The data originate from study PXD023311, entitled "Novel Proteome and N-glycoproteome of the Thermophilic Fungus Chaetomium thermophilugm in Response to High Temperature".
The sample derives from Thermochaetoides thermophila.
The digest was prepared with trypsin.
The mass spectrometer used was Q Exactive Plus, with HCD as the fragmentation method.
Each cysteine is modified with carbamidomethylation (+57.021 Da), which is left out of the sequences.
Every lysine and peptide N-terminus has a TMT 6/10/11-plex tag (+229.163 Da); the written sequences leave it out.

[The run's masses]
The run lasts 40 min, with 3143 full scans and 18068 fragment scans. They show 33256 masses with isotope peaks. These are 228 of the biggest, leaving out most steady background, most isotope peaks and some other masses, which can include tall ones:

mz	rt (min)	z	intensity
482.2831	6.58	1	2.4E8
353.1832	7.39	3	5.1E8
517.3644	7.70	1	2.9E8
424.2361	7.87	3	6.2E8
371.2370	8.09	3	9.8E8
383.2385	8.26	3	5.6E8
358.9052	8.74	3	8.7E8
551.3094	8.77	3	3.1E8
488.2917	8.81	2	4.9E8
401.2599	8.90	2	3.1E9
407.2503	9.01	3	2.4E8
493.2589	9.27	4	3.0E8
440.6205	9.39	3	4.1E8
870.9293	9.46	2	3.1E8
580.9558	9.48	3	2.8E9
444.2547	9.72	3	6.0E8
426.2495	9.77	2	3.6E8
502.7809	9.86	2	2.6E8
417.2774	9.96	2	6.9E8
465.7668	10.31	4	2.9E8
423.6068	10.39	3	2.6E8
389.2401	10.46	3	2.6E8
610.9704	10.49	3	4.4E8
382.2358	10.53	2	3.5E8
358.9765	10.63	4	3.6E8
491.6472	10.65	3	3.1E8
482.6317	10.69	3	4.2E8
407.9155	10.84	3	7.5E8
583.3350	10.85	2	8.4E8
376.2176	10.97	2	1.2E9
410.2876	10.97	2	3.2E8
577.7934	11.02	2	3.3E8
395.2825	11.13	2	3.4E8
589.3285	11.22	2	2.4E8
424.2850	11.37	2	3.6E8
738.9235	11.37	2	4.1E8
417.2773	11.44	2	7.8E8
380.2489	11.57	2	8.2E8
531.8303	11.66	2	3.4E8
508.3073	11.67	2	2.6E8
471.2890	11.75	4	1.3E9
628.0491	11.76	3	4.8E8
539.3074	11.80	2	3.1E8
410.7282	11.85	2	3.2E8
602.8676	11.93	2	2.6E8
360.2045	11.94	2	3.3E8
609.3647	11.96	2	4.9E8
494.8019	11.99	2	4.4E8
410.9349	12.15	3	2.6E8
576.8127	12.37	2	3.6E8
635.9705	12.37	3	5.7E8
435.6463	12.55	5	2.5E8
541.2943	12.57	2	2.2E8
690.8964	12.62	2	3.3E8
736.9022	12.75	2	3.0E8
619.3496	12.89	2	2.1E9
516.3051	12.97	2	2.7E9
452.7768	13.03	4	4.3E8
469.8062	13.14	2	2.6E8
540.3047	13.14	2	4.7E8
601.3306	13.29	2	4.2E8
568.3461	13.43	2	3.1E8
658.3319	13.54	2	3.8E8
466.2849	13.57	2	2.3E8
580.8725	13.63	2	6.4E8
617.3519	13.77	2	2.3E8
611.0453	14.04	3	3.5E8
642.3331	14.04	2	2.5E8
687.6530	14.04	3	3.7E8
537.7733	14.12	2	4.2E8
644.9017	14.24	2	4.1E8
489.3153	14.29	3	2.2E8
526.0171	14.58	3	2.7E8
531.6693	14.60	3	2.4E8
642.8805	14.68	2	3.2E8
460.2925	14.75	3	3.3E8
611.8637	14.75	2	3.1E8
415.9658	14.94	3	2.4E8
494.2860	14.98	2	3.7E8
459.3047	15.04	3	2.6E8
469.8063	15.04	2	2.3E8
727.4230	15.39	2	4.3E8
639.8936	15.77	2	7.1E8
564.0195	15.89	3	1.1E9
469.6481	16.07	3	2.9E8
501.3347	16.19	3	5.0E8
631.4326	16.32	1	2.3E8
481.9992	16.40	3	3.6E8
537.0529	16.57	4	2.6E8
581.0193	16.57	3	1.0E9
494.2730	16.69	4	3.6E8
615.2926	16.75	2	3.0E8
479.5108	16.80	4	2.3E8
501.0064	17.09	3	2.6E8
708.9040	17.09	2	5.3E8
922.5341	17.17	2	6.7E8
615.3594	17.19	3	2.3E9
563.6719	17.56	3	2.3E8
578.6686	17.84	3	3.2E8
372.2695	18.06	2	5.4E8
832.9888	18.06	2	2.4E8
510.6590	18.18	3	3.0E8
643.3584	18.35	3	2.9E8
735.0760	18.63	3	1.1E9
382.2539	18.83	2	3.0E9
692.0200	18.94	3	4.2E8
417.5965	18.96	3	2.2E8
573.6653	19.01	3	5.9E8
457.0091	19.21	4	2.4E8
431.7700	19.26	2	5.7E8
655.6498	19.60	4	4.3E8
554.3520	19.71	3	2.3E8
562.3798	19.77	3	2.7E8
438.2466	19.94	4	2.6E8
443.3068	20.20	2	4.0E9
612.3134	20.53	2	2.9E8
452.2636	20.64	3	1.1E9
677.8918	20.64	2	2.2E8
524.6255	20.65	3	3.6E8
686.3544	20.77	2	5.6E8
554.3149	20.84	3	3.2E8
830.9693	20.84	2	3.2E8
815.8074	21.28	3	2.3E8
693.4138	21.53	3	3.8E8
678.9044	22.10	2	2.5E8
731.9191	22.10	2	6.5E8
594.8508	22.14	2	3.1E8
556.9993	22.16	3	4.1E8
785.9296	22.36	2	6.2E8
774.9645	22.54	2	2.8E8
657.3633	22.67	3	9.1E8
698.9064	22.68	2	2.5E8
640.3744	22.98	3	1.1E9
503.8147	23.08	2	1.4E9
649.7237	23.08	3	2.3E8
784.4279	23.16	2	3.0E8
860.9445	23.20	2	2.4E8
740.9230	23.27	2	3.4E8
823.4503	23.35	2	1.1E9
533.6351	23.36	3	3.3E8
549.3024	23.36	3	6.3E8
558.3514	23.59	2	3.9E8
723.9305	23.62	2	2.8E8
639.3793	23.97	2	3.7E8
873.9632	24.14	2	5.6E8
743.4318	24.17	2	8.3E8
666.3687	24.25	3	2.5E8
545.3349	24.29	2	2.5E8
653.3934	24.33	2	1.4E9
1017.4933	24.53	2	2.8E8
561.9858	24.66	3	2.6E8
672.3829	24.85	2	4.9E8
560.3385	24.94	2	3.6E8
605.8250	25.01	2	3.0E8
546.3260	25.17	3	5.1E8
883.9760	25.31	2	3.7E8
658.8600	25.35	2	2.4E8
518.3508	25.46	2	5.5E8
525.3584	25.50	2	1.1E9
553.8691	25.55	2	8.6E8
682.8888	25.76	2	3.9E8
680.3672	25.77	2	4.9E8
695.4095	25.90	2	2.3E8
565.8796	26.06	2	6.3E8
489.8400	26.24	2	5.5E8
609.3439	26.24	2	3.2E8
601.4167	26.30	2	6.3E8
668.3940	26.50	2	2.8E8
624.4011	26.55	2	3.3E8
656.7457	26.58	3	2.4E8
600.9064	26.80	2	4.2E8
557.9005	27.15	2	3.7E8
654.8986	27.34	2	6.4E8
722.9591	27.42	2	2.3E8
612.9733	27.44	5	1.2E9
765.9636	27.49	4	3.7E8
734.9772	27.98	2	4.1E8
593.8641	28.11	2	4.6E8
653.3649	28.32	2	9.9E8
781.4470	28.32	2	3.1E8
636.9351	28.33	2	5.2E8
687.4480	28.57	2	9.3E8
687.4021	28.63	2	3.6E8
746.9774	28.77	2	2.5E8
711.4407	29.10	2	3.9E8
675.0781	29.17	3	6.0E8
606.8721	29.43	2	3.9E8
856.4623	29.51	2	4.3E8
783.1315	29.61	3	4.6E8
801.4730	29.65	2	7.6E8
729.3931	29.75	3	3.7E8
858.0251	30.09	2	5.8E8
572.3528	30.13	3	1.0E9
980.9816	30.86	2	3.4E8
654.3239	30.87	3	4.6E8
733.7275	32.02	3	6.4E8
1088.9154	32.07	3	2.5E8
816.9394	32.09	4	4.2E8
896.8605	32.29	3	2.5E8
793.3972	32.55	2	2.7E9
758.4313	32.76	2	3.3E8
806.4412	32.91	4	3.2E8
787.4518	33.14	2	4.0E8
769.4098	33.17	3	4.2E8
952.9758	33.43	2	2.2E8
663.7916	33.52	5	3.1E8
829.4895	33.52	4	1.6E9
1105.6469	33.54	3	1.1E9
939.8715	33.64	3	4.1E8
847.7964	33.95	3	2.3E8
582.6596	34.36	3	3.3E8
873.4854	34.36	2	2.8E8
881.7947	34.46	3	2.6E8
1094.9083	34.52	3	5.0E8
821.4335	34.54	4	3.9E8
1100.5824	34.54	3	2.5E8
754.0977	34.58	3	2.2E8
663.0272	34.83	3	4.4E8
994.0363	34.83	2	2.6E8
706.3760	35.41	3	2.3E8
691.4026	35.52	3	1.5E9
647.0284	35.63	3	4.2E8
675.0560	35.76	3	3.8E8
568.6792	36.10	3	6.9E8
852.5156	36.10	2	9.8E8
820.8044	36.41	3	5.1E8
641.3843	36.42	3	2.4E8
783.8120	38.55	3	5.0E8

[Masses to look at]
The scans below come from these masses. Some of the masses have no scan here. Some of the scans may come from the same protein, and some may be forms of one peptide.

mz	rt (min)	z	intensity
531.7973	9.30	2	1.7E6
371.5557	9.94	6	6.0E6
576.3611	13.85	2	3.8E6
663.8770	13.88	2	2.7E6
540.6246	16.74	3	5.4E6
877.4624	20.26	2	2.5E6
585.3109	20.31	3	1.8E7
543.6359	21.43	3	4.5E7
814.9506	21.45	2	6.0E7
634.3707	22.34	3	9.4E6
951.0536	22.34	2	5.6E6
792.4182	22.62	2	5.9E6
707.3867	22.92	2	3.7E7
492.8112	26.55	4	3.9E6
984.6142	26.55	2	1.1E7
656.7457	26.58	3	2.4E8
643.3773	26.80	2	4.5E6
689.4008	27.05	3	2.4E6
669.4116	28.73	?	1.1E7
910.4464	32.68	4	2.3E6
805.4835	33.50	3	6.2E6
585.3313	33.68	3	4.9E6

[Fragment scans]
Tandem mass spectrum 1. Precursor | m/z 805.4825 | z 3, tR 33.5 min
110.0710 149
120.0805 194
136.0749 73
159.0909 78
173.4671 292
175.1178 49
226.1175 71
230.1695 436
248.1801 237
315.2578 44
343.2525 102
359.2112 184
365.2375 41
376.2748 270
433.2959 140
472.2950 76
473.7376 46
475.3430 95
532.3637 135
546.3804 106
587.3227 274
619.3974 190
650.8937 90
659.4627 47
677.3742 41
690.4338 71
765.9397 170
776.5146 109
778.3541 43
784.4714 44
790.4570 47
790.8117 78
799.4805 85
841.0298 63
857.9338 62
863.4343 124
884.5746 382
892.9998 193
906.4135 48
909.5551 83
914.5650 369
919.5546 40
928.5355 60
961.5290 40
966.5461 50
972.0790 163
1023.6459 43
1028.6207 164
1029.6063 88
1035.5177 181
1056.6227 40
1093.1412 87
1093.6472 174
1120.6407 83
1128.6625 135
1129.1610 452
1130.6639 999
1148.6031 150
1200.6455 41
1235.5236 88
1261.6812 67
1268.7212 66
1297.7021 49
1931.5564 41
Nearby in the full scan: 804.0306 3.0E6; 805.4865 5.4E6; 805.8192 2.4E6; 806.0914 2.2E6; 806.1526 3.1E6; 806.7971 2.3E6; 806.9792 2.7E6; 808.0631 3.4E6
Annotated peaks: [(376.27, "y1"), (433.30, "y2"), (546.38, "y3"), (659.46, "y4"), (884.57, "y7"), (776.51, "y13++"), (841.03, "y14++"), (914.57, "y15++"), (972.08, "y16++"), (1028.62, "y17++"), (359.21, "b1"), (472.30, "b2"), (587.32, "b3"), (863.43, "b5"), (1035.52, "b7"), (1148.60, "b8"), (1261.68, "b9"), (765.94, "b11++"), (1023.65, "y8-NH3"), (799.48, "p-H2O+++"), (226.12, "int PGA"), (120.08, "imm. F"), (230.17, "cleaved tag")]
Candidate peptides:
* ELDFETAIILRPGAILGK	confident, 99%

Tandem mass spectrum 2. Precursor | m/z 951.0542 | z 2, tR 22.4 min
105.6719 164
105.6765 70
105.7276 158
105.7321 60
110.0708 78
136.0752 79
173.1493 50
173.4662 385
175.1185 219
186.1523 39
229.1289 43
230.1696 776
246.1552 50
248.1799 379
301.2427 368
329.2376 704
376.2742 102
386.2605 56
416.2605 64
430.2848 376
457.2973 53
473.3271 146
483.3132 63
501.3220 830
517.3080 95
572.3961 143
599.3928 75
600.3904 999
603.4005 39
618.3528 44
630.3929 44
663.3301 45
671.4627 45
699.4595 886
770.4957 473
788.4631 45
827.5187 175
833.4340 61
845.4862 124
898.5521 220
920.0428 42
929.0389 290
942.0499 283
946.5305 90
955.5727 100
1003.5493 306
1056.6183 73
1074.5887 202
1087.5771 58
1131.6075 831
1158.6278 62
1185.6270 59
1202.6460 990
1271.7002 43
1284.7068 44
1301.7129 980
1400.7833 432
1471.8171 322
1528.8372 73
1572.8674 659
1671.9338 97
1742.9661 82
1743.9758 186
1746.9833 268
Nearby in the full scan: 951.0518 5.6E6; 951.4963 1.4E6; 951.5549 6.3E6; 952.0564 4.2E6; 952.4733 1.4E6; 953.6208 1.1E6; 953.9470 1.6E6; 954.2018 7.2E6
Annotated peaks: [(175.12, "y1"), (246.16, "y2"), (416.26, "y4"), (517.31, "y5"), (630.39, "y6"), (788.46, "y8"), (845.49, "y9"), (946.53, "y10"), (1003.55, "y11"), (1074.59, "y12"), (1131.61, "y13"), (1202.65, "y14"), (1301.71, "y15"), (1400.78, "y16"), (1471.82, "y17"), (1572.87, "y18"), (329.24, "b1"), (430.28, "b2"), (501.32, "b3"), (600.39, "b4"), (699.46, "b5"), (770.50, "b6"), (827.52, "b7"), (898.55, "b8"), (955.57, "b9"), (1056.62, "b10"), (229.13, "y2-NH3"), (1185.63, "y14-NH3"), (483.31, "b3-H2O"), (301.24, "a1"), (473.33, "a3"), (572.40, "a4"), (671.46, "a5"), (942.05, "p-H2O++"), (230.17, "cleaved tag")]
Candidate peptides:
* VTAVVAGAGTGGTITGIAR	confident, 99%

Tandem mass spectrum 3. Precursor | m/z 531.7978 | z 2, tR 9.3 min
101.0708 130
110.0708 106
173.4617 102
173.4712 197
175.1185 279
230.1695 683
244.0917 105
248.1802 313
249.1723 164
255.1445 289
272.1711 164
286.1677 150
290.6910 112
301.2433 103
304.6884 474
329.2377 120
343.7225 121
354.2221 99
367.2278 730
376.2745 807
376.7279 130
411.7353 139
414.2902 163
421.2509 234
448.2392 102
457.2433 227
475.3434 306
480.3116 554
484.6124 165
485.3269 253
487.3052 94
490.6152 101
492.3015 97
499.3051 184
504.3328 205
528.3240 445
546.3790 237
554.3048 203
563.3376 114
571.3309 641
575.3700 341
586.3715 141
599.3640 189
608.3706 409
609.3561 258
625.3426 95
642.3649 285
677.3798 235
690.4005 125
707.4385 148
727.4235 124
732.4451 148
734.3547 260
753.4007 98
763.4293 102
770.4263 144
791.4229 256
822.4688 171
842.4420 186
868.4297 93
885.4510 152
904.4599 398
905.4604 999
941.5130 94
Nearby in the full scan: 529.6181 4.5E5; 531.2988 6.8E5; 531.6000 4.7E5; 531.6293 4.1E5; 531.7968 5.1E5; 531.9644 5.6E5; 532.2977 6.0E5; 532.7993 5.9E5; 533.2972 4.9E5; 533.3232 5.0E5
Annotated peaks: [(175.12, "y1"), (272.17, "y2"), (734.35, "y6"), (329.24, "b1"), (492.30, "b2"), (563.34, "b3"), (677.38, "b4"), (791.42, "b5"), (255.14, "y2-NH3"), (301.24, "a1"), (763.43, "a5"), (230.17, "cleaved tag")]
Candidate peptides:
* VYANNPR	probable, 90%

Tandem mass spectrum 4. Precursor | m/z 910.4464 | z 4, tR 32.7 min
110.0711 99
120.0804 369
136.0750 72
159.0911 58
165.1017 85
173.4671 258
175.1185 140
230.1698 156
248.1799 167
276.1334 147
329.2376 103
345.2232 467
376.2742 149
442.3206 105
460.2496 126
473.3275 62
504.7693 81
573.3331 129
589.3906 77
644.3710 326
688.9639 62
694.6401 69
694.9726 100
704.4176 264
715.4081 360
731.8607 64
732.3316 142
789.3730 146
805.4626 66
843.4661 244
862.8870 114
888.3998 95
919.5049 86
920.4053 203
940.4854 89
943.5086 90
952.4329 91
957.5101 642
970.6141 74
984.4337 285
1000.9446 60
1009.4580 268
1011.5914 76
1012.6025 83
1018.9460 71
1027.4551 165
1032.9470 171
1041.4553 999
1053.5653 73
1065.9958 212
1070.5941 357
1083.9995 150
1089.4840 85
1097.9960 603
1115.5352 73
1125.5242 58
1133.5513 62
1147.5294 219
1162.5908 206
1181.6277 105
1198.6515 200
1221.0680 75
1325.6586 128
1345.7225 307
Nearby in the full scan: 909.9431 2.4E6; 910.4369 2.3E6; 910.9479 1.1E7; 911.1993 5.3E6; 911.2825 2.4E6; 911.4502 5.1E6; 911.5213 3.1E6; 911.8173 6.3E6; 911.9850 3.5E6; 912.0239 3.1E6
Annotated peaks: [(175.12, "y1"), (345.22, "y3"), (460.25, "y4"), (573.33, "y5"), (644.37, "y6"), (715.41, "y7"), (843.47, "y8"), (957.51, "y9"), (1070.59, "y10"), (1198.65, "y11"), (1345.72, "y12"), (329.24, "b1"), (442.32, "b2"), (589.39, "b3"), (704.42, "b4"), (805.46, "b5"), (919.50, "b6"), (1162.59, "b8"), (1325.66, "b9"), (731.86, "b10++"), (789.37, "b11++"), (862.89, "b12++"), (920.41, "b13++"), (984.43, "b14++"), (1041.46, "b15++"), (1098.00, "b16++"), (1147.53, "b17++"), (1221.07, "b18++"), (940.49, "y9-NH3"), (1053.57, "y10-NH3"), (1181.63, "y11-NH3"), (1032.95, "b15-NH3++"), (1089.48, "b16-NH3++"), (276.13, "int FQ"), (110.07, "imm. H"), (120.08, "imm. F"), (136.08, "imm. Y"), (230.17, "cleaved tag")]
Candidate peptides:
* VIFDTNNEYHDM[+15.9949]DQNLVFQLNQAAIDGIR	confident, 99%

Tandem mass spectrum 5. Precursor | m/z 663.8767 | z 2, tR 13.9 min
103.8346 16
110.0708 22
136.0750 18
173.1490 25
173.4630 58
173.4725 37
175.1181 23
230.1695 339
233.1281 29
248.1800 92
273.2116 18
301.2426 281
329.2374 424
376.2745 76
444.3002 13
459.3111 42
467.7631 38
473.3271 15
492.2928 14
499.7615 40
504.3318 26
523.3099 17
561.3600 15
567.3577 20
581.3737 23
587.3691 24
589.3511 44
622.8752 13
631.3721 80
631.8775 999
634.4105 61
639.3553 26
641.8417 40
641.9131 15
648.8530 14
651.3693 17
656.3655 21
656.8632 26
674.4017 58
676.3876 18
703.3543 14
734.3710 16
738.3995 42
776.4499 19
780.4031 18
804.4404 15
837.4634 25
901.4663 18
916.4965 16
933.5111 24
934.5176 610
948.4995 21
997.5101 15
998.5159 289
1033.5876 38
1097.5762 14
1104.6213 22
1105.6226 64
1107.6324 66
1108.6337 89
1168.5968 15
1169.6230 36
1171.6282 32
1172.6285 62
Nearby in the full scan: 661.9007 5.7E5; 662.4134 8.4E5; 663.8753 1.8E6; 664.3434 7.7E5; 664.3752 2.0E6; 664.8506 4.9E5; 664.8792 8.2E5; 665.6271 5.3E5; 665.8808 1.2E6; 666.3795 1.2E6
Annotated peaks: [(376.27, "y1"), (523.31, "y2"), (651.37, "y3"), (738.40, "y4"), (901.47, "y5"), (998.52, "y6"), (499.76, "y6++"), (329.24, "b1"), (589.35, "b3"), (676.39, "b4"), (804.44, "b5"), (459.31, "y2-CH4SO"), (587.37, "y3-CH4SO"), (674.40, "y4-CH4SO"), (837.46, "y5-CH4SO"), (934.52, "y6-CH4SO"), (467.76, "y6-CH4SO++"), (301.24, "a1"), (561.36, "a3"), (776.45, "a5"), (631.88, "p-CH4SO++"), (136.08, "imm. Y"), (230.17, "cleaved tag")]
Candidate peptides:
* VPYSQM[+15.9949]K	confident, 99%

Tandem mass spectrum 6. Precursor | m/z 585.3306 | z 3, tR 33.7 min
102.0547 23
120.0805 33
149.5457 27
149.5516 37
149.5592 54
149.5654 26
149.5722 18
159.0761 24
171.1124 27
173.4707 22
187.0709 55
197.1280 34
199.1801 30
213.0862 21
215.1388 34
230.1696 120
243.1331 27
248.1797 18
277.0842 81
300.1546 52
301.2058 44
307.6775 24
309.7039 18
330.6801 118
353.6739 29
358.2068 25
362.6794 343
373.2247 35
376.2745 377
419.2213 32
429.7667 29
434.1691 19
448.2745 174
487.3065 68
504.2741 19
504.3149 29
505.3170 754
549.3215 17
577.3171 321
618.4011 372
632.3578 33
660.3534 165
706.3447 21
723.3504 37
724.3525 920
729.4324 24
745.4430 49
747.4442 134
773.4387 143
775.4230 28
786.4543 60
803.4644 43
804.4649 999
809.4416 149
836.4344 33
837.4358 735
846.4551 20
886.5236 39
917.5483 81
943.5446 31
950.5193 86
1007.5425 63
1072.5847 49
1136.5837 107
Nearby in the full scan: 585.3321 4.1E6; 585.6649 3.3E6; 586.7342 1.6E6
Annotated peaks: [(376.27, "y1"), (505.32, "y2"), (618.40, "y3"), (309.70, "y3++"), (747.44, "y4"), (804.46, "y5"), (917.55, "y6"), (301.21, "b1"), (448.27, "b2"), (577.32, "b3"), (724.35, "b4"), (837.44, "b5"), (950.52, "b6"), (1007.54, "b7"), (1136.58, "b8"), (487.31, "y2-H2O"), (729.43, "y4-H2O"), (786.45, "y5-H2O"), (660.35, "b4-CH4SO"), (706.34, "b4-H2O"), (773.44, "b5-CH4SO"), (886.52, "b6-CH4SO"), (943.54, "b7-CH4SO"), (1072.58, "b8-CH4SO"), (549.32, "a3"), (809.44, "a5"), (159.08, "int GE-CO"), (171.11, "int IG"), (187.07, "int GE"), (215.14, "int EI-CO"), (243.13, "int EI"), (277.08, "int EM[+15.9949]"), (300.15, "int IGE"), (102.05, "imm. E"), (120.08, "imm. F"), (230.17, "cleaved tag")]
Candidate peptides:
* AFEM[+15.9949]LIGEIEK	confident, 99%

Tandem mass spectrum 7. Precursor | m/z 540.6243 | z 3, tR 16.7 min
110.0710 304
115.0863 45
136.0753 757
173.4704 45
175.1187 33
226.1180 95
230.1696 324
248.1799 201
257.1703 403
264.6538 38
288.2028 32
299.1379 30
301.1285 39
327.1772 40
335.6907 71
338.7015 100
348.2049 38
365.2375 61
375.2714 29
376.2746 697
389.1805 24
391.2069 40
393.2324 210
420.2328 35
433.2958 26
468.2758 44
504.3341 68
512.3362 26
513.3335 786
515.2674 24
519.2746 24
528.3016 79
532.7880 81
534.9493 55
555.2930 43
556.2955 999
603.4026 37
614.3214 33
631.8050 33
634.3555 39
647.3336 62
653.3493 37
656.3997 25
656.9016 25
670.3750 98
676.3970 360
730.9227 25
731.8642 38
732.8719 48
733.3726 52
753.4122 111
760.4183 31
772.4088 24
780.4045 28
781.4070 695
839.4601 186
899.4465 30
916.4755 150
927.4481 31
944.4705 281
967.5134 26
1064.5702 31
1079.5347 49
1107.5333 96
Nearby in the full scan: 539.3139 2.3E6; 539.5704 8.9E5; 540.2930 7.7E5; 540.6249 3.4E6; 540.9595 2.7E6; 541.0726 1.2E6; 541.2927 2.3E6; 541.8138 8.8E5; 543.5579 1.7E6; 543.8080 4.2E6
Annotated peaks: [(376.27, "y1"), (513.33, "y2"), (257.17, "y2++"), (676.40, "y3"), (338.70, "y3++"), (839.46, "y4"), (420.23, "y4++"), (967.51, "y5"), (1064.57, "y6"), (532.79, "y6++"), (614.32, "y7++"), (393.23, "b1"), (556.30, "b2"), (653.35, "b3"), (781.41, "b4"), (944.47, "b5"), (1107.53, "b6"), (927.45, "b5-NH3"), (365.24, "a1"), (528.30, "a2"), (753.41, "a4"), (916.48, "a5"), (1079.53, "a6"), (534.95, "p-NH3+++"), (226.12, "int PQ"), (301.13, "int YH"), (389.18, "int YPQ"), (110.07, "imm. H"), (136.08, "imm. Y"), (230.17, "cleaved tag")]
Candidate peptides:
* YYPQYYHK	confident, 99%

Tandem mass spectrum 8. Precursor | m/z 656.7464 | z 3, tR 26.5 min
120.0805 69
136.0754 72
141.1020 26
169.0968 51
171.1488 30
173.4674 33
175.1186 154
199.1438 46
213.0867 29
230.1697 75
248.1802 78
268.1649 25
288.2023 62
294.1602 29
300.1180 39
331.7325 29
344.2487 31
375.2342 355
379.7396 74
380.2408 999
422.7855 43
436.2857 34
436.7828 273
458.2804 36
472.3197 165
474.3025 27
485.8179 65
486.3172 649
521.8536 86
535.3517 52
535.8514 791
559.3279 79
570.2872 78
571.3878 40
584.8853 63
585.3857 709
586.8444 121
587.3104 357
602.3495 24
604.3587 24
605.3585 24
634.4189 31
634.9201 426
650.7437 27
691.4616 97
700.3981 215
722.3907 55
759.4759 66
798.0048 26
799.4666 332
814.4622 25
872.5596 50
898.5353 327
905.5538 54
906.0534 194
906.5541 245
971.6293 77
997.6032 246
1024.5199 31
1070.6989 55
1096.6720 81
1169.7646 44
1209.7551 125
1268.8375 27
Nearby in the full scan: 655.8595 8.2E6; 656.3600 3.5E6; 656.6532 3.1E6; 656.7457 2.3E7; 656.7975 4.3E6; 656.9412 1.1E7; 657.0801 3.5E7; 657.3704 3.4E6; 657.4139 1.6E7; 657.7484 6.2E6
Annotated peaks: [(175.12, "y1"), (288.20, "y2"), (375.23, "y3"), (587.31, "y5"), (294.16, "y5++"), (700.40, "y6"), (799.47, "y7"), (898.54, "y8"), (997.60, "y9"), (1096.67, "y10"), (1209.76, "y11"), (759.48, "b3"), (380.24, "b3++"), (872.56, "b4"), (436.78, "b4++"), (971.63, "b5"), (486.32, "b5++"), (1070.70, "b6"), (535.85, "b6++"), (1169.76, "b7"), (585.39, "b7++"), (1268.84, "b8"), (634.92, "b8++"), (691.46, "b9++"), (570.29, "y5-NH3"), (650.74, "p-H2O+++"), (171.15, "int VV-CO"), (199.14, "int VV"), (213.09, "int PD"), (300.12, "int PDS"), (230.17, "cleaved tag")]
Candidate peptides:
* KGDIVVVVLPDSIR	confident, 99%

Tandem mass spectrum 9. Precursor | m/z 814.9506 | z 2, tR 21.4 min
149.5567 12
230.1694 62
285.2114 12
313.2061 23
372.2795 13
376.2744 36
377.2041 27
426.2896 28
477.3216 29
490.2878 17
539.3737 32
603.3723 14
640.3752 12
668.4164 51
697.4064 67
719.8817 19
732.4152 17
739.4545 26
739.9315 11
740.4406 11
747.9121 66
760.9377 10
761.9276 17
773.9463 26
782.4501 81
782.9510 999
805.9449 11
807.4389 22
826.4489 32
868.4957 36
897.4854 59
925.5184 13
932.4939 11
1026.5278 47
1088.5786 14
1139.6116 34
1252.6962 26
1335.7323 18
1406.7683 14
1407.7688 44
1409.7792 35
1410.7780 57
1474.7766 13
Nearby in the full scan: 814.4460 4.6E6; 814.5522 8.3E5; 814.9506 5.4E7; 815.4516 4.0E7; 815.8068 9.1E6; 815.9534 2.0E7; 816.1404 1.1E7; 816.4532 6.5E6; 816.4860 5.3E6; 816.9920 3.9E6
Annotated peaks: [(376.27, "y1"), (477.32, "y2"), (697.41, "y4"), (826.45, "y5"), (897.49, "y6"), (1026.53, "y7"), (1139.61, "y8"), (1252.70, "y9"), (377.20, "b1"), (490.29, "b2"), (603.37, "b3"), (732.42, "b4"), (932.49, "b6"), (426.29, "b2-CH4SO"), (539.37, "b3-CH4SO"), (668.42, "b4-CH4SO"), (739.45, "b5-CH4SO"), (868.50, "b6-CH4SO"), (925.52, "b7-CH4SO"), (1088.58, "b8-CH4SO"), (782.95, "p-CH4SO++"), (805.94, "p-H2O++"), (230.17, "cleaved tag")]
Candidate peptides:
* M[+15.9949]LLEAEGYTK	confident, 99%

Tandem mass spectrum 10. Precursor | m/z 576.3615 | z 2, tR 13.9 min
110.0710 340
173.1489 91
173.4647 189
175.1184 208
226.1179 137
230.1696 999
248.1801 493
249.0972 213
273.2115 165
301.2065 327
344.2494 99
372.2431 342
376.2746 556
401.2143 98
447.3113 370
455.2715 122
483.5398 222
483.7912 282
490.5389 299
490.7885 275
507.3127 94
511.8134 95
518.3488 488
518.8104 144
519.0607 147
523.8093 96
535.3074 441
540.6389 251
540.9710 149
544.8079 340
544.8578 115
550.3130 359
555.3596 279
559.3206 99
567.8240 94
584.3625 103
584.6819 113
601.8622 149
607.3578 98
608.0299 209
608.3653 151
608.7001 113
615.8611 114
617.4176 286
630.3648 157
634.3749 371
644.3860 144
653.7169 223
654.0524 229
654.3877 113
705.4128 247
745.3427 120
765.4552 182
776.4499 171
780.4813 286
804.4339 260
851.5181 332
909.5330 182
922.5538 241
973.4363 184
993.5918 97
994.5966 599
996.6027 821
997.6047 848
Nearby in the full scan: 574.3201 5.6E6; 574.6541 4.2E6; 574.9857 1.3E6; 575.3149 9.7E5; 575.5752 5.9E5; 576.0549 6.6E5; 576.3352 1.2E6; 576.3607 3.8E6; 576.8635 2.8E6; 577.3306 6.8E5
Annotated peaks: [(376.27, "y1"), (447.31, "y2"), (518.35, "y3"), (617.42, "y4"), (780.48, "y5"), (851.52, "y6"), (301.21, "b1"), (372.24, "b2"), (535.31, "b3"), (634.37, "b4"), (705.41, "b5"), (776.45, "b6"), (273.21, "a1"), (344.25, "a2"), (507.31, "a3"), (230.17, "cleaved tag")]
Candidate peptides:
* AAYVAAK	confident, 99%
Probable second peptide in the scan: RIEHPPASLPPMTNEPER, 4+, precursor 575.80. Ions: y1 175.12, y3 401.21, y6 745.34, b4 765.46, y8 973.44

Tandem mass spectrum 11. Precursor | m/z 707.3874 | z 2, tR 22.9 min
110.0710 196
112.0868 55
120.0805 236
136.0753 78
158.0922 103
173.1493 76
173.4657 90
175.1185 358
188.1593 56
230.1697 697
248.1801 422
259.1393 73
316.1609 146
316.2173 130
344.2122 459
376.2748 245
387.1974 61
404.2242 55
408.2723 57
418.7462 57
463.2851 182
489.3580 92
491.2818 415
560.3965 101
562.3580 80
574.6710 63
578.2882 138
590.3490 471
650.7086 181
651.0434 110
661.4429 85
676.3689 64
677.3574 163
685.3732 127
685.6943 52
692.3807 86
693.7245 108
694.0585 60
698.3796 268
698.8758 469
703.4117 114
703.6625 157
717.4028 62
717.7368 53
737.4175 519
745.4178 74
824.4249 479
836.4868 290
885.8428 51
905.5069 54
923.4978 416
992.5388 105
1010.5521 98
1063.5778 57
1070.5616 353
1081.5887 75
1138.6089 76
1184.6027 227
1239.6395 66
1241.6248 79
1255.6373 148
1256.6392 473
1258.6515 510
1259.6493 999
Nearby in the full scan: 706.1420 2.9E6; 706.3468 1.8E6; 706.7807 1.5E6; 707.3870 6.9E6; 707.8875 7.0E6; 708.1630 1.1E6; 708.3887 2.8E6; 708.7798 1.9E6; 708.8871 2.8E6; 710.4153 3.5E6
Annotated peaks: [(175.12, "y1"), (404.22, "y4"), (578.29, "y6"), (677.36, "y7"), (824.42, "y8"), (923.50, "y9"), (1070.56, "y10"), (344.21, "b1"), (491.28, "b2"), (590.35, "b3"), (737.42, "b4"), (836.49, "b5"), (1010.55, "b7"), (1081.59, "b8"), (1138.61, "b9"), (158.09, "y1-NH3"), (259.14, "y2-NH3"), (316.16, "y3-NH3"), (387.20, "y4-NH3"), (905.51, "b6-H2O"), (992.54, "b7-H2O"), (1063.58, "b8-H2O"), (316.22, "a1"), (463.29, "a2"), (562.36, "a3"), (698.38, "p-H2O++"), (698.88, "p-NH3++"), (112.09, "imm. R-NH3"), (120.08, "imm. F"), (230.17, "cleaved tag")]
Candidate peptides:
* NFVFVSSAGTR	confident, 99%

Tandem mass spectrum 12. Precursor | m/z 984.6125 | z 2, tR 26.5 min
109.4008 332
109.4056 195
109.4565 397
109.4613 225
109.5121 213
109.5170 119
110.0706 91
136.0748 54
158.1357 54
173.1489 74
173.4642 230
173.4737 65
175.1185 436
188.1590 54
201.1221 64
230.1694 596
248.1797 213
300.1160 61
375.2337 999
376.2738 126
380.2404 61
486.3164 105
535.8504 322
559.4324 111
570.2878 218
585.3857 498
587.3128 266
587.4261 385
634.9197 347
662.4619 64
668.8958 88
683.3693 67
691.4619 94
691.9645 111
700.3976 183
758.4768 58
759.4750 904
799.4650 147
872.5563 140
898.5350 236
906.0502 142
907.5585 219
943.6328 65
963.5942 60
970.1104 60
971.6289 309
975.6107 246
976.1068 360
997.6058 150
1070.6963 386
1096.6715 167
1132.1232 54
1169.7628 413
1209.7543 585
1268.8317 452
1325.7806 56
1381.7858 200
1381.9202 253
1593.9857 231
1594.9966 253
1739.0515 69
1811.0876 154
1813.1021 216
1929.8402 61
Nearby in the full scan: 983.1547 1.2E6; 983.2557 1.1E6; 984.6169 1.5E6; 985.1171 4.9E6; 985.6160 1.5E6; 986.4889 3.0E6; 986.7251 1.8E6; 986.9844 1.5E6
The same neutral mass as scan 8, at another charge and at about the same time. The peaks in common include scan 8's y3, y5, y6, y7, y8, y9, y10 and y11.
Annotated peaks: [(175.12, "y1"), (375.23, "y3"), (587.31, "y5"), (700.40, "y6"), (799.47, "y7"), (898.54, "y8"), (997.61, "y9"), (1096.67, "y10"), (1209.75, "y11"), (587.43, "b1"), (759.48, "b3"), (872.56, "b4"), (971.63, "b5"), (1070.70, "b6"), (1169.76, "b7"), (585.39, "b7++"), (1268.83, "b8"), (634.92, "b8++"), (1381.92, "b9"), (691.46, "b9++"), (1593.99, "b11"), (570.29, "y5-NH3"), (683.37, "y6-NH3"), (559.43, "a1"), (943.63, "a5"), (975.61, "p-H2O++"), (976.11, "p-NH3++"), (201.12, "int SI"), (300.12, "int PDS"), (230.17, "cleaved tag"), (691.96, "b9++ isotope"), (1595.00, "b11 isotope")]
Candidate peptides:
* KGDIVVVVLPDSIR	confident, 99%

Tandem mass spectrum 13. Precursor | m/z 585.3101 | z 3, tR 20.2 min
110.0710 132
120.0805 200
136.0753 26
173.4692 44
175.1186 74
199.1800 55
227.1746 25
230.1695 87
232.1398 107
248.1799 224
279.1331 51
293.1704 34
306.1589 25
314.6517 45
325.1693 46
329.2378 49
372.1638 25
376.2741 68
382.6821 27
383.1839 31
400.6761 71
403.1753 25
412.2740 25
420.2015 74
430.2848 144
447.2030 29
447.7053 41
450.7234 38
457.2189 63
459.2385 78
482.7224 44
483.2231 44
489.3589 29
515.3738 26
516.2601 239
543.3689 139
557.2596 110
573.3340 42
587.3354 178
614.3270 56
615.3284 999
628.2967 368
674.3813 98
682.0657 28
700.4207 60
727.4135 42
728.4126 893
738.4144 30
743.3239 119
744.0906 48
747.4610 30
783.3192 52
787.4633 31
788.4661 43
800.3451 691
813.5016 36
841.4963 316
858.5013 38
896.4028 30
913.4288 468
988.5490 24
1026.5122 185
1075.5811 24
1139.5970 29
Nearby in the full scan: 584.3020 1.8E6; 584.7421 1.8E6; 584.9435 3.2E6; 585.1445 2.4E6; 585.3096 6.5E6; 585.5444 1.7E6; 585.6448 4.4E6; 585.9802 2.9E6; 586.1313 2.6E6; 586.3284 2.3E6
Annotated peaks: [(175.12, "y1"), (306.16, "y2"), (420.20, "y3"), (557.26, "y4"), (279.13, "y4++"), (628.30, "y5"), (314.65, "y5++"), (743.32, "y6"), (372.16, "y6++"), (800.35, "y7"), (400.68, "y7++"), (913.43, "y8"), (457.22, "y8++"), (1026.51, "y9"), (1139.60, "y10"), (459.24, "b2"), (516.26, "b3"), (615.33, "b4"), (728.41, "b5"), (841.50, "b6"), (403.18, "y3-NH3"), (783.32, "y7-NH3"), (896.40, "y8-NH3"), (587.34, "a4"), (700.42, "a5"), (813.50, "a6"), (199.18, "int IL-CO"), (227.17, "int IL"), (110.07, "imm. H"), (230.17, "cleaved tag")]
Candidate peptides:
* NDGVILLGDAHNMR	confident, 99%
Probable second peptide in the scan: M[+15.9949]YHSEAITLLDGR, 3+, precursor 584.30. Ions: y2 232.14, y5 573.33, y6 674.38, y7 787.46, y8 858.50

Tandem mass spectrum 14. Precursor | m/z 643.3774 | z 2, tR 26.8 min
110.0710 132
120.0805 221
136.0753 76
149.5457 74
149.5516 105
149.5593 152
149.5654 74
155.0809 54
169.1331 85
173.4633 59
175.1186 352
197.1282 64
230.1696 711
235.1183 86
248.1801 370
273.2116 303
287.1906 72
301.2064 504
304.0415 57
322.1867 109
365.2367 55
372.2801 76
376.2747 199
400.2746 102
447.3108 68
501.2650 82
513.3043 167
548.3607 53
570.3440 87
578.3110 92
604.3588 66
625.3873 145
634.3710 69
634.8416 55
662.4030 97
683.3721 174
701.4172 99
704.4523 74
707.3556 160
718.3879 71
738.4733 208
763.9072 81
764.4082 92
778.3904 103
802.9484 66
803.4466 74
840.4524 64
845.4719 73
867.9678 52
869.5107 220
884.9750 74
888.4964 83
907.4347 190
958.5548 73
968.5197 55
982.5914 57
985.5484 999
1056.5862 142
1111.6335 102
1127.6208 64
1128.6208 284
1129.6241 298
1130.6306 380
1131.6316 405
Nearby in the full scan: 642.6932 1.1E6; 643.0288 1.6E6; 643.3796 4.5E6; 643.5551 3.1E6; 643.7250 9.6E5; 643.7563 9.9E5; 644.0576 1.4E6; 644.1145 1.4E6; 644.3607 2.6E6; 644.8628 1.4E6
Annotated peaks: [(175.12, "y1"), (718.39, "y6"), (888.50, "y8"), (985.55, "y9"), (301.21, "b1"), (625.39, "b5"), (738.47, "b6"), (869.51, "b7"), (982.59, "b8"), (1111.63, "b9"), (322.19, "y5-H2O++"), (968.52, "y9-NH3"), (273.21, "a1"), (634.37, "p-H2O++"), (230.17, "cleaved tag")]
Candidate peptides:
* APGLGLMLER	confident, 99%

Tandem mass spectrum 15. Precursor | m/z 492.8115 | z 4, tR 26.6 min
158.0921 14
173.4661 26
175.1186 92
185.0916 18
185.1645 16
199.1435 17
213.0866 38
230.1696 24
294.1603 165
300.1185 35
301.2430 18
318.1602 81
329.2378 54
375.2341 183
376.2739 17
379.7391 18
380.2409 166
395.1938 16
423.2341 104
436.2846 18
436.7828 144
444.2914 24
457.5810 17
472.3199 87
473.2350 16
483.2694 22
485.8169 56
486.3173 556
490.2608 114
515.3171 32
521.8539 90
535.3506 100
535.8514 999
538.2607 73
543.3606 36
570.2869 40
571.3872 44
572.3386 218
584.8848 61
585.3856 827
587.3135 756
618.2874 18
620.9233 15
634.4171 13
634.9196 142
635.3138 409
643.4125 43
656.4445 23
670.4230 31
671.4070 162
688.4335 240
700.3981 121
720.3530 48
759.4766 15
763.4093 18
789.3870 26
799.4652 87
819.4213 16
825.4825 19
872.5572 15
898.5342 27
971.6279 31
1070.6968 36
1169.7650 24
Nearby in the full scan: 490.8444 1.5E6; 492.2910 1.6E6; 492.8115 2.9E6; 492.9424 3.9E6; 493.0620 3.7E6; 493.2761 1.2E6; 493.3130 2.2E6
Same neutral mass as scan 8, at another charge and at about the same time. The peaks in common include that scan's b8++, y1, y3, y5, y5++, y6, y7 and y8.
Annotated peaks: [(175.12, "y1"), (375.23, "y3"), (490.26, "y4"), (587.31, "y5"), (294.16, "y5++"), (700.40, "y6"), (799.47, "y7"), (898.53, "y8"), (759.48, "b3"), (380.24, "b3++"), (872.56, "b4"), (436.78, "b4++"), (971.63, "b5"), (486.32, "b5++"), (1070.70, "b6"), (535.85, "b6++"), (1169.77, "b7"), (585.39, "b7++"), (634.92, "b8++"), (158.09, "y1-NH3"), (473.24, "y4-NH3"), (570.29, "y5-NH3"), (185.09, "int PD-CO"), (199.14, "int VV"), (213.09, "int PD"), (300.12, "int PDS"), (230.17, "cleaved tag")]
Candidate peptides:
* KGDIVVVVLPDSIR	confident, 99%

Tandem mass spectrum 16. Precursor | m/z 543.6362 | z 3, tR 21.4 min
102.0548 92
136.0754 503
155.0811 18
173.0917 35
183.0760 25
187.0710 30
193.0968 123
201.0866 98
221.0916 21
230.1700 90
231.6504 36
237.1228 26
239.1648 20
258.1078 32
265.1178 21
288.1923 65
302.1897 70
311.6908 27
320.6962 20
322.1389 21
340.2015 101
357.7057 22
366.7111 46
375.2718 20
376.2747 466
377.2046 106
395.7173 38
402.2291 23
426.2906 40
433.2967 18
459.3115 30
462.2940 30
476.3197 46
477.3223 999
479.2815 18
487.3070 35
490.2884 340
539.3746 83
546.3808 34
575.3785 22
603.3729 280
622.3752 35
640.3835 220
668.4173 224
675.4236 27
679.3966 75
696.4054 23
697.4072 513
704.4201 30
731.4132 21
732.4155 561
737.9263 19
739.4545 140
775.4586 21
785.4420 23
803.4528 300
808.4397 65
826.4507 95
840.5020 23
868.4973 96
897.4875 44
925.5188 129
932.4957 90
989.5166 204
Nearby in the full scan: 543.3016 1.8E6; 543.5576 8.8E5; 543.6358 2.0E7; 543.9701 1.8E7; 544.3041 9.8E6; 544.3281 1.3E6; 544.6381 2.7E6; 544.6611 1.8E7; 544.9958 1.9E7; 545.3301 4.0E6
Same neutral mass as scan 9, at another charge and at about the same time. The peaks in common include that scan's b3, b4, b6, y1, y2, y4, y5 and y6.
Annotated peaks: [(376.27, "y1"), (477.32, "y2"), (239.16, "y2++"), (640.38, "y3"), (320.70, "y3++"), (697.41, "y4"), (826.45, "y5"), (897.49, "y6"), (377.20, "b1"), (490.29, "b2"), (603.37, "b3"), (732.42, "b4"), (803.45, "b5"), (932.50, "b6"), (989.52, "b7"), (459.31, "y2-H2O"), (622.38, "y3-H2O"), (311.69, "y3-H2O++"), (679.40, "y4-H2O"), (340.20, "y4-H2O++"), (808.44, "y5-H2O"), (426.29, "b2-CH4SO"), (539.37, "b3-CH4SO"), (668.42, "b4-CH4SO"), (739.45, "b5-CH4SO"), (785.44, "b5-H2O"), (868.50, "b6-CH4SO"), (925.52, "b7-CH4SO"), (462.29, "a2"), (575.38, "a3"), (704.42, "a4"), (775.46, "a5"), (173.09, "int EA-CO"), (183.08, "int EA-H2O"), (187.07, "int EG"), (193.10, "int GY-CO"), (201.09, "int EA"), (221.09, "int GY"), (237.12, "int YT-CO"), (258.11, "int AEG"), (265.12, "int YT"), (322.14, "int GYT"), (102.05, "imm. E"), (136.08, "imm. Y"), (230.17, "cleaved tag")]
Candidate peptides:
* M[+15.9949]LLEAEGYTK	confident, 99%

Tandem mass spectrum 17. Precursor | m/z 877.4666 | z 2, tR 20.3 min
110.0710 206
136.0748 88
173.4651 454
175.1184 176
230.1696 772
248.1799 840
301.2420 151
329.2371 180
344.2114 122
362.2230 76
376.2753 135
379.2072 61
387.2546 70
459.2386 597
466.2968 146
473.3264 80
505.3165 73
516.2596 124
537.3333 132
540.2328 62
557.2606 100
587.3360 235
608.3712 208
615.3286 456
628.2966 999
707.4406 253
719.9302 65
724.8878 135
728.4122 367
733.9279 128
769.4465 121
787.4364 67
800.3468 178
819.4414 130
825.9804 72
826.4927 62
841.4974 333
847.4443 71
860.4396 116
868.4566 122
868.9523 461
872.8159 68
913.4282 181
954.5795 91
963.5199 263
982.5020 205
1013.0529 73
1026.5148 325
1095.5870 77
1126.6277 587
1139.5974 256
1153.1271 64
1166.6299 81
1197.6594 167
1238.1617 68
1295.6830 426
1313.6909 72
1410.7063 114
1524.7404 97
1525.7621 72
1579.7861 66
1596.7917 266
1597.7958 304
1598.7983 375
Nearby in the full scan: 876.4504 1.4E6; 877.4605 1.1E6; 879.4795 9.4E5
Same neutral mass as scan 13, in a different charge state and at about the same time. The peaks in common include that scan's b6, y1, y4, y5, y7, y8, y9 and y10.
Annotated peaks: [(175.12, "y1"), (557.26, "y4"), (628.30, "y5"), (800.35, "y7"), (913.43, "y8"), (1026.51, "y9"), (1139.60, "y10"), (1295.68, "y12"), (1410.71, "y13"), (344.21, "b1"), (459.24, "b2"), (516.26, "b3"), (615.33, "b4"), (728.41, "b5"), (841.50, "b6"), (954.58, "b7"), (1126.63, "b9"), (1197.66, "b10"), (724.89, "b12++"), (540.23, "y4-NH3"), (587.34, "a4"), (868.46, "p-H2O++"), (868.95, "p-NH3++"), (110.07, "imm. H"), (230.17, "cleaved tag")]
Candidate peptides:
* NDGVILLGDAHNMR	confident, 99%

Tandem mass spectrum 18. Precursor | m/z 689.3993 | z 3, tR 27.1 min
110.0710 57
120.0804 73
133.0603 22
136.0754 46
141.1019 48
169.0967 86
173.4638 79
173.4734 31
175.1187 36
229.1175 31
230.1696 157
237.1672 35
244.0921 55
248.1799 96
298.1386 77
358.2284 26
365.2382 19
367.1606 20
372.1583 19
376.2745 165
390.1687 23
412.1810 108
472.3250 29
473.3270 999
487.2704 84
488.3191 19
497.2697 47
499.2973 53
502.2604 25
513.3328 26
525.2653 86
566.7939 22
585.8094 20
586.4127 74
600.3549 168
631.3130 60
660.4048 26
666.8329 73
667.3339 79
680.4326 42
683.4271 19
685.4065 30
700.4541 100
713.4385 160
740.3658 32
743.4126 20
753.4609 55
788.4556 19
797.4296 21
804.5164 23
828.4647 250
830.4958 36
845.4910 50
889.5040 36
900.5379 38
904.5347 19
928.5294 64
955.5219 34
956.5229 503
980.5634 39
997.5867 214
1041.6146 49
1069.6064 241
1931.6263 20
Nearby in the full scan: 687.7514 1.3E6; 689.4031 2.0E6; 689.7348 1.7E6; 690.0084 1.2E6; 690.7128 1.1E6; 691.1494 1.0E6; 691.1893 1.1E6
Annotated peaks: [(376.27, "y1"), (473.33, "y2"), (237.17, "y2++"), (586.41, "y3"), (700.45, "y4"), (900.54, "y6"), (997.59, "y7"), (499.30, "y7++"), (358.23, "b1"), (487.27, "b2"), (600.35, "b3"), (713.44, "b4"), (828.46, "b5"), (956.52, "b6"), (1069.61, "b7"), (683.43, "y4-NH3"), (980.56, "y7-NH3"), (928.53, "a6"), (1041.61, "a7"), (141.10, "int PA-CO"), (169.10, "int PA"), (229.12, "int LN[+0.9840]"), (244.09, "int N[+0.9840]Q"), (298.14, "int PAE"), (412.18, "int PAEN"), (525.27, "int PAENL"), (230.17, "cleaved tag")]
Candidate peptides:
* QELLN[+0.9840]QIPAENLPK	confident, 99%

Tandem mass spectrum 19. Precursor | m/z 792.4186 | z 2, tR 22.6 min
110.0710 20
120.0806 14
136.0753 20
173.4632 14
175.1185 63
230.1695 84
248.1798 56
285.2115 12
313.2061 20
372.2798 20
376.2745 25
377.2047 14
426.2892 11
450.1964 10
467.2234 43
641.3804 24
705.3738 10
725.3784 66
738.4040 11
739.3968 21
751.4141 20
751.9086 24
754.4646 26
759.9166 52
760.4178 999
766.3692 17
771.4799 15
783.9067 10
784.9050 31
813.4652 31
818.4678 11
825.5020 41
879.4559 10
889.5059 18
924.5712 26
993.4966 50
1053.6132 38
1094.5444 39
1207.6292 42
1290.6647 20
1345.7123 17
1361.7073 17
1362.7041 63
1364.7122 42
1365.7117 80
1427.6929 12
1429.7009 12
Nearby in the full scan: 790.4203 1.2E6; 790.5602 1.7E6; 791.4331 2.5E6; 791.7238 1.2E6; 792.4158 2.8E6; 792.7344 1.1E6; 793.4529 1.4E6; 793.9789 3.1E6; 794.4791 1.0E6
Annotated peaks: [(175.12, "y1"), (467.22, "y3"), (766.37, "y6"), (879.46, "y7"), (993.50, "y8"), (1094.54, "y9"), (1207.63, "y10"), (377.20, "b1"), (705.37, "b4"), (818.47, "b5"), (889.51, "b6"), (450.20, "y3-NH3"), (426.29, "b2-CH4SO"), (641.38, "b4-CH4SO"), (754.46, "b5-CH4SO"), (825.50, "b6-CH4SO"), (924.57, "b7-CH4SO"), (1053.61, "b8-CH4SO"), (1345.71, "b10-CH4SO"), (760.42, "p-CH4SO++"), (783.91, "p-NH3++"), (136.08, "imm. Y"), (230.17, "cleaved tag")]
Candidate peptides:
* M[+15.9949]LTNLAVEYER	confident, 99%

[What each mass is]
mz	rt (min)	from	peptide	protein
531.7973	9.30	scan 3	VYANNPR	cellulase (G0SC45)
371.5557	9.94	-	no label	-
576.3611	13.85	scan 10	AAYVAAK	tRNA pseudouridine synthase 1 (G0S3J9)
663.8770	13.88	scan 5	VPYSQM[+15.9949]K	NAD-dependent epimerase/dehydratase domain-containing protein (G0SA86)
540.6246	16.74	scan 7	YYPQYYHK	CRAL-TRIO domain-containing protein (G0S286)
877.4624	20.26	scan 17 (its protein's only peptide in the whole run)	NDGVILLGDAHNMR	Squalene monooxygenase (G0S5A1) (rests on one peptide)
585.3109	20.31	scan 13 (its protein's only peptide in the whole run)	NDGVILLGDAHNMR	Squalene monooxygenase (G0S5A1) (rests on one peptide)
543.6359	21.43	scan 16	M[+15.9949]LLEAEGYTK	CRAL-TRIO domain-containing protein (G0S286)
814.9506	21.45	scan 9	M[+15.9949]LLEAEGYTK	CRAL-TRIO domain-containing protein (G0S286)
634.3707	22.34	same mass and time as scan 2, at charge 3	VTAVVAGAGTGGTITGIAR	Cystathionine beta-synthase (G0S402)
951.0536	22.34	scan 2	VTAVVAGAGTGGTITGIAR	Cystathionine beta-synthase (G0S402)
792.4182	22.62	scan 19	M[+15.9949]LTNLAVEYER	CRAL-TRIO domain-containing protein (G0S286)
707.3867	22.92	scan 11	NFVFVSSAGTR	NAD-dependent epimerase/dehydratase domain-containing protein (G0SA86)
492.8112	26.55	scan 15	KGDIVVVVLPDSIR	Cystathionine beta-synthase (G0S402)
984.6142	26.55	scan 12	KGDIVVVVLPDSIR	Cystathionine beta-synthase (G0S402)
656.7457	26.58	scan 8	KGDIVVVVLPDSIR	Cystathionine beta-synthase (G0S402)
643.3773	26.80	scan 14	APGLGLMLER	tRNA pseudouridine synthase 1 (G0S3J9)
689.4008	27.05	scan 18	QELLN[+0.9840]QIPAENLPK	CRAL-TRIO domain-containing protein (G0S286)
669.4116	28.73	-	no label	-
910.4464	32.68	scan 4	VIFDTNNEYHDM[+15.9949]DQNLVFQLNQAAIDGIR	cellulase (G0SC45)
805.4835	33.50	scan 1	ELDFETAIILRPGAILGK	NAD-dependent epimerase/dehydratase domain-containing protein (G0SA86)
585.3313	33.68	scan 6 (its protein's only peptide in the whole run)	AFEM[+15.9949]LIGEIEK	Putative GTP-binding protein (G0S7G1) (rests on one peptide)

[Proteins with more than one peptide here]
- Scans 1, 5 and 11: 3 peptides of NAD-dependent epimerase/dehydratase domain-containing protein (CTHT_0041370, G0SA86, Chaetomium thermophilum). These scans cover residues 111-121, 128-134 and 143-160 of its 235 residues.
- Scans 2, 8, 12 and 15: 2 peptides of Cystathionine beta-synthase (CTHT_0022050, G0S402, Chaetomium thermophilum). These scans cover residues 193-211 and 314-327 of its 532 residues.
- Scans 3 and 4: 2 peptides of cellulase (CTHT_0055880, G0SC45, Chaetomium thermophilum). These scans cover residues 207-242 of its 385 residues.
- Scans 7, 9, 16, 18 and 19: 4 peptides of CRAL-TRIO domain-containing protein (CTHT_0016350, G0S286, Chaetomium thermophilum). These scans cover residues 48-57, 112-119, 149-159 and 255-268 of its 341 residues.
- Scans 10 and 14: 2 peptides of tRNA pseudouridine synthase 1 (CTHT_0021520, G0S3J9, Chaetomium thermophilum). These scans cover residues 428-434 and 544-553 of its 658 residues.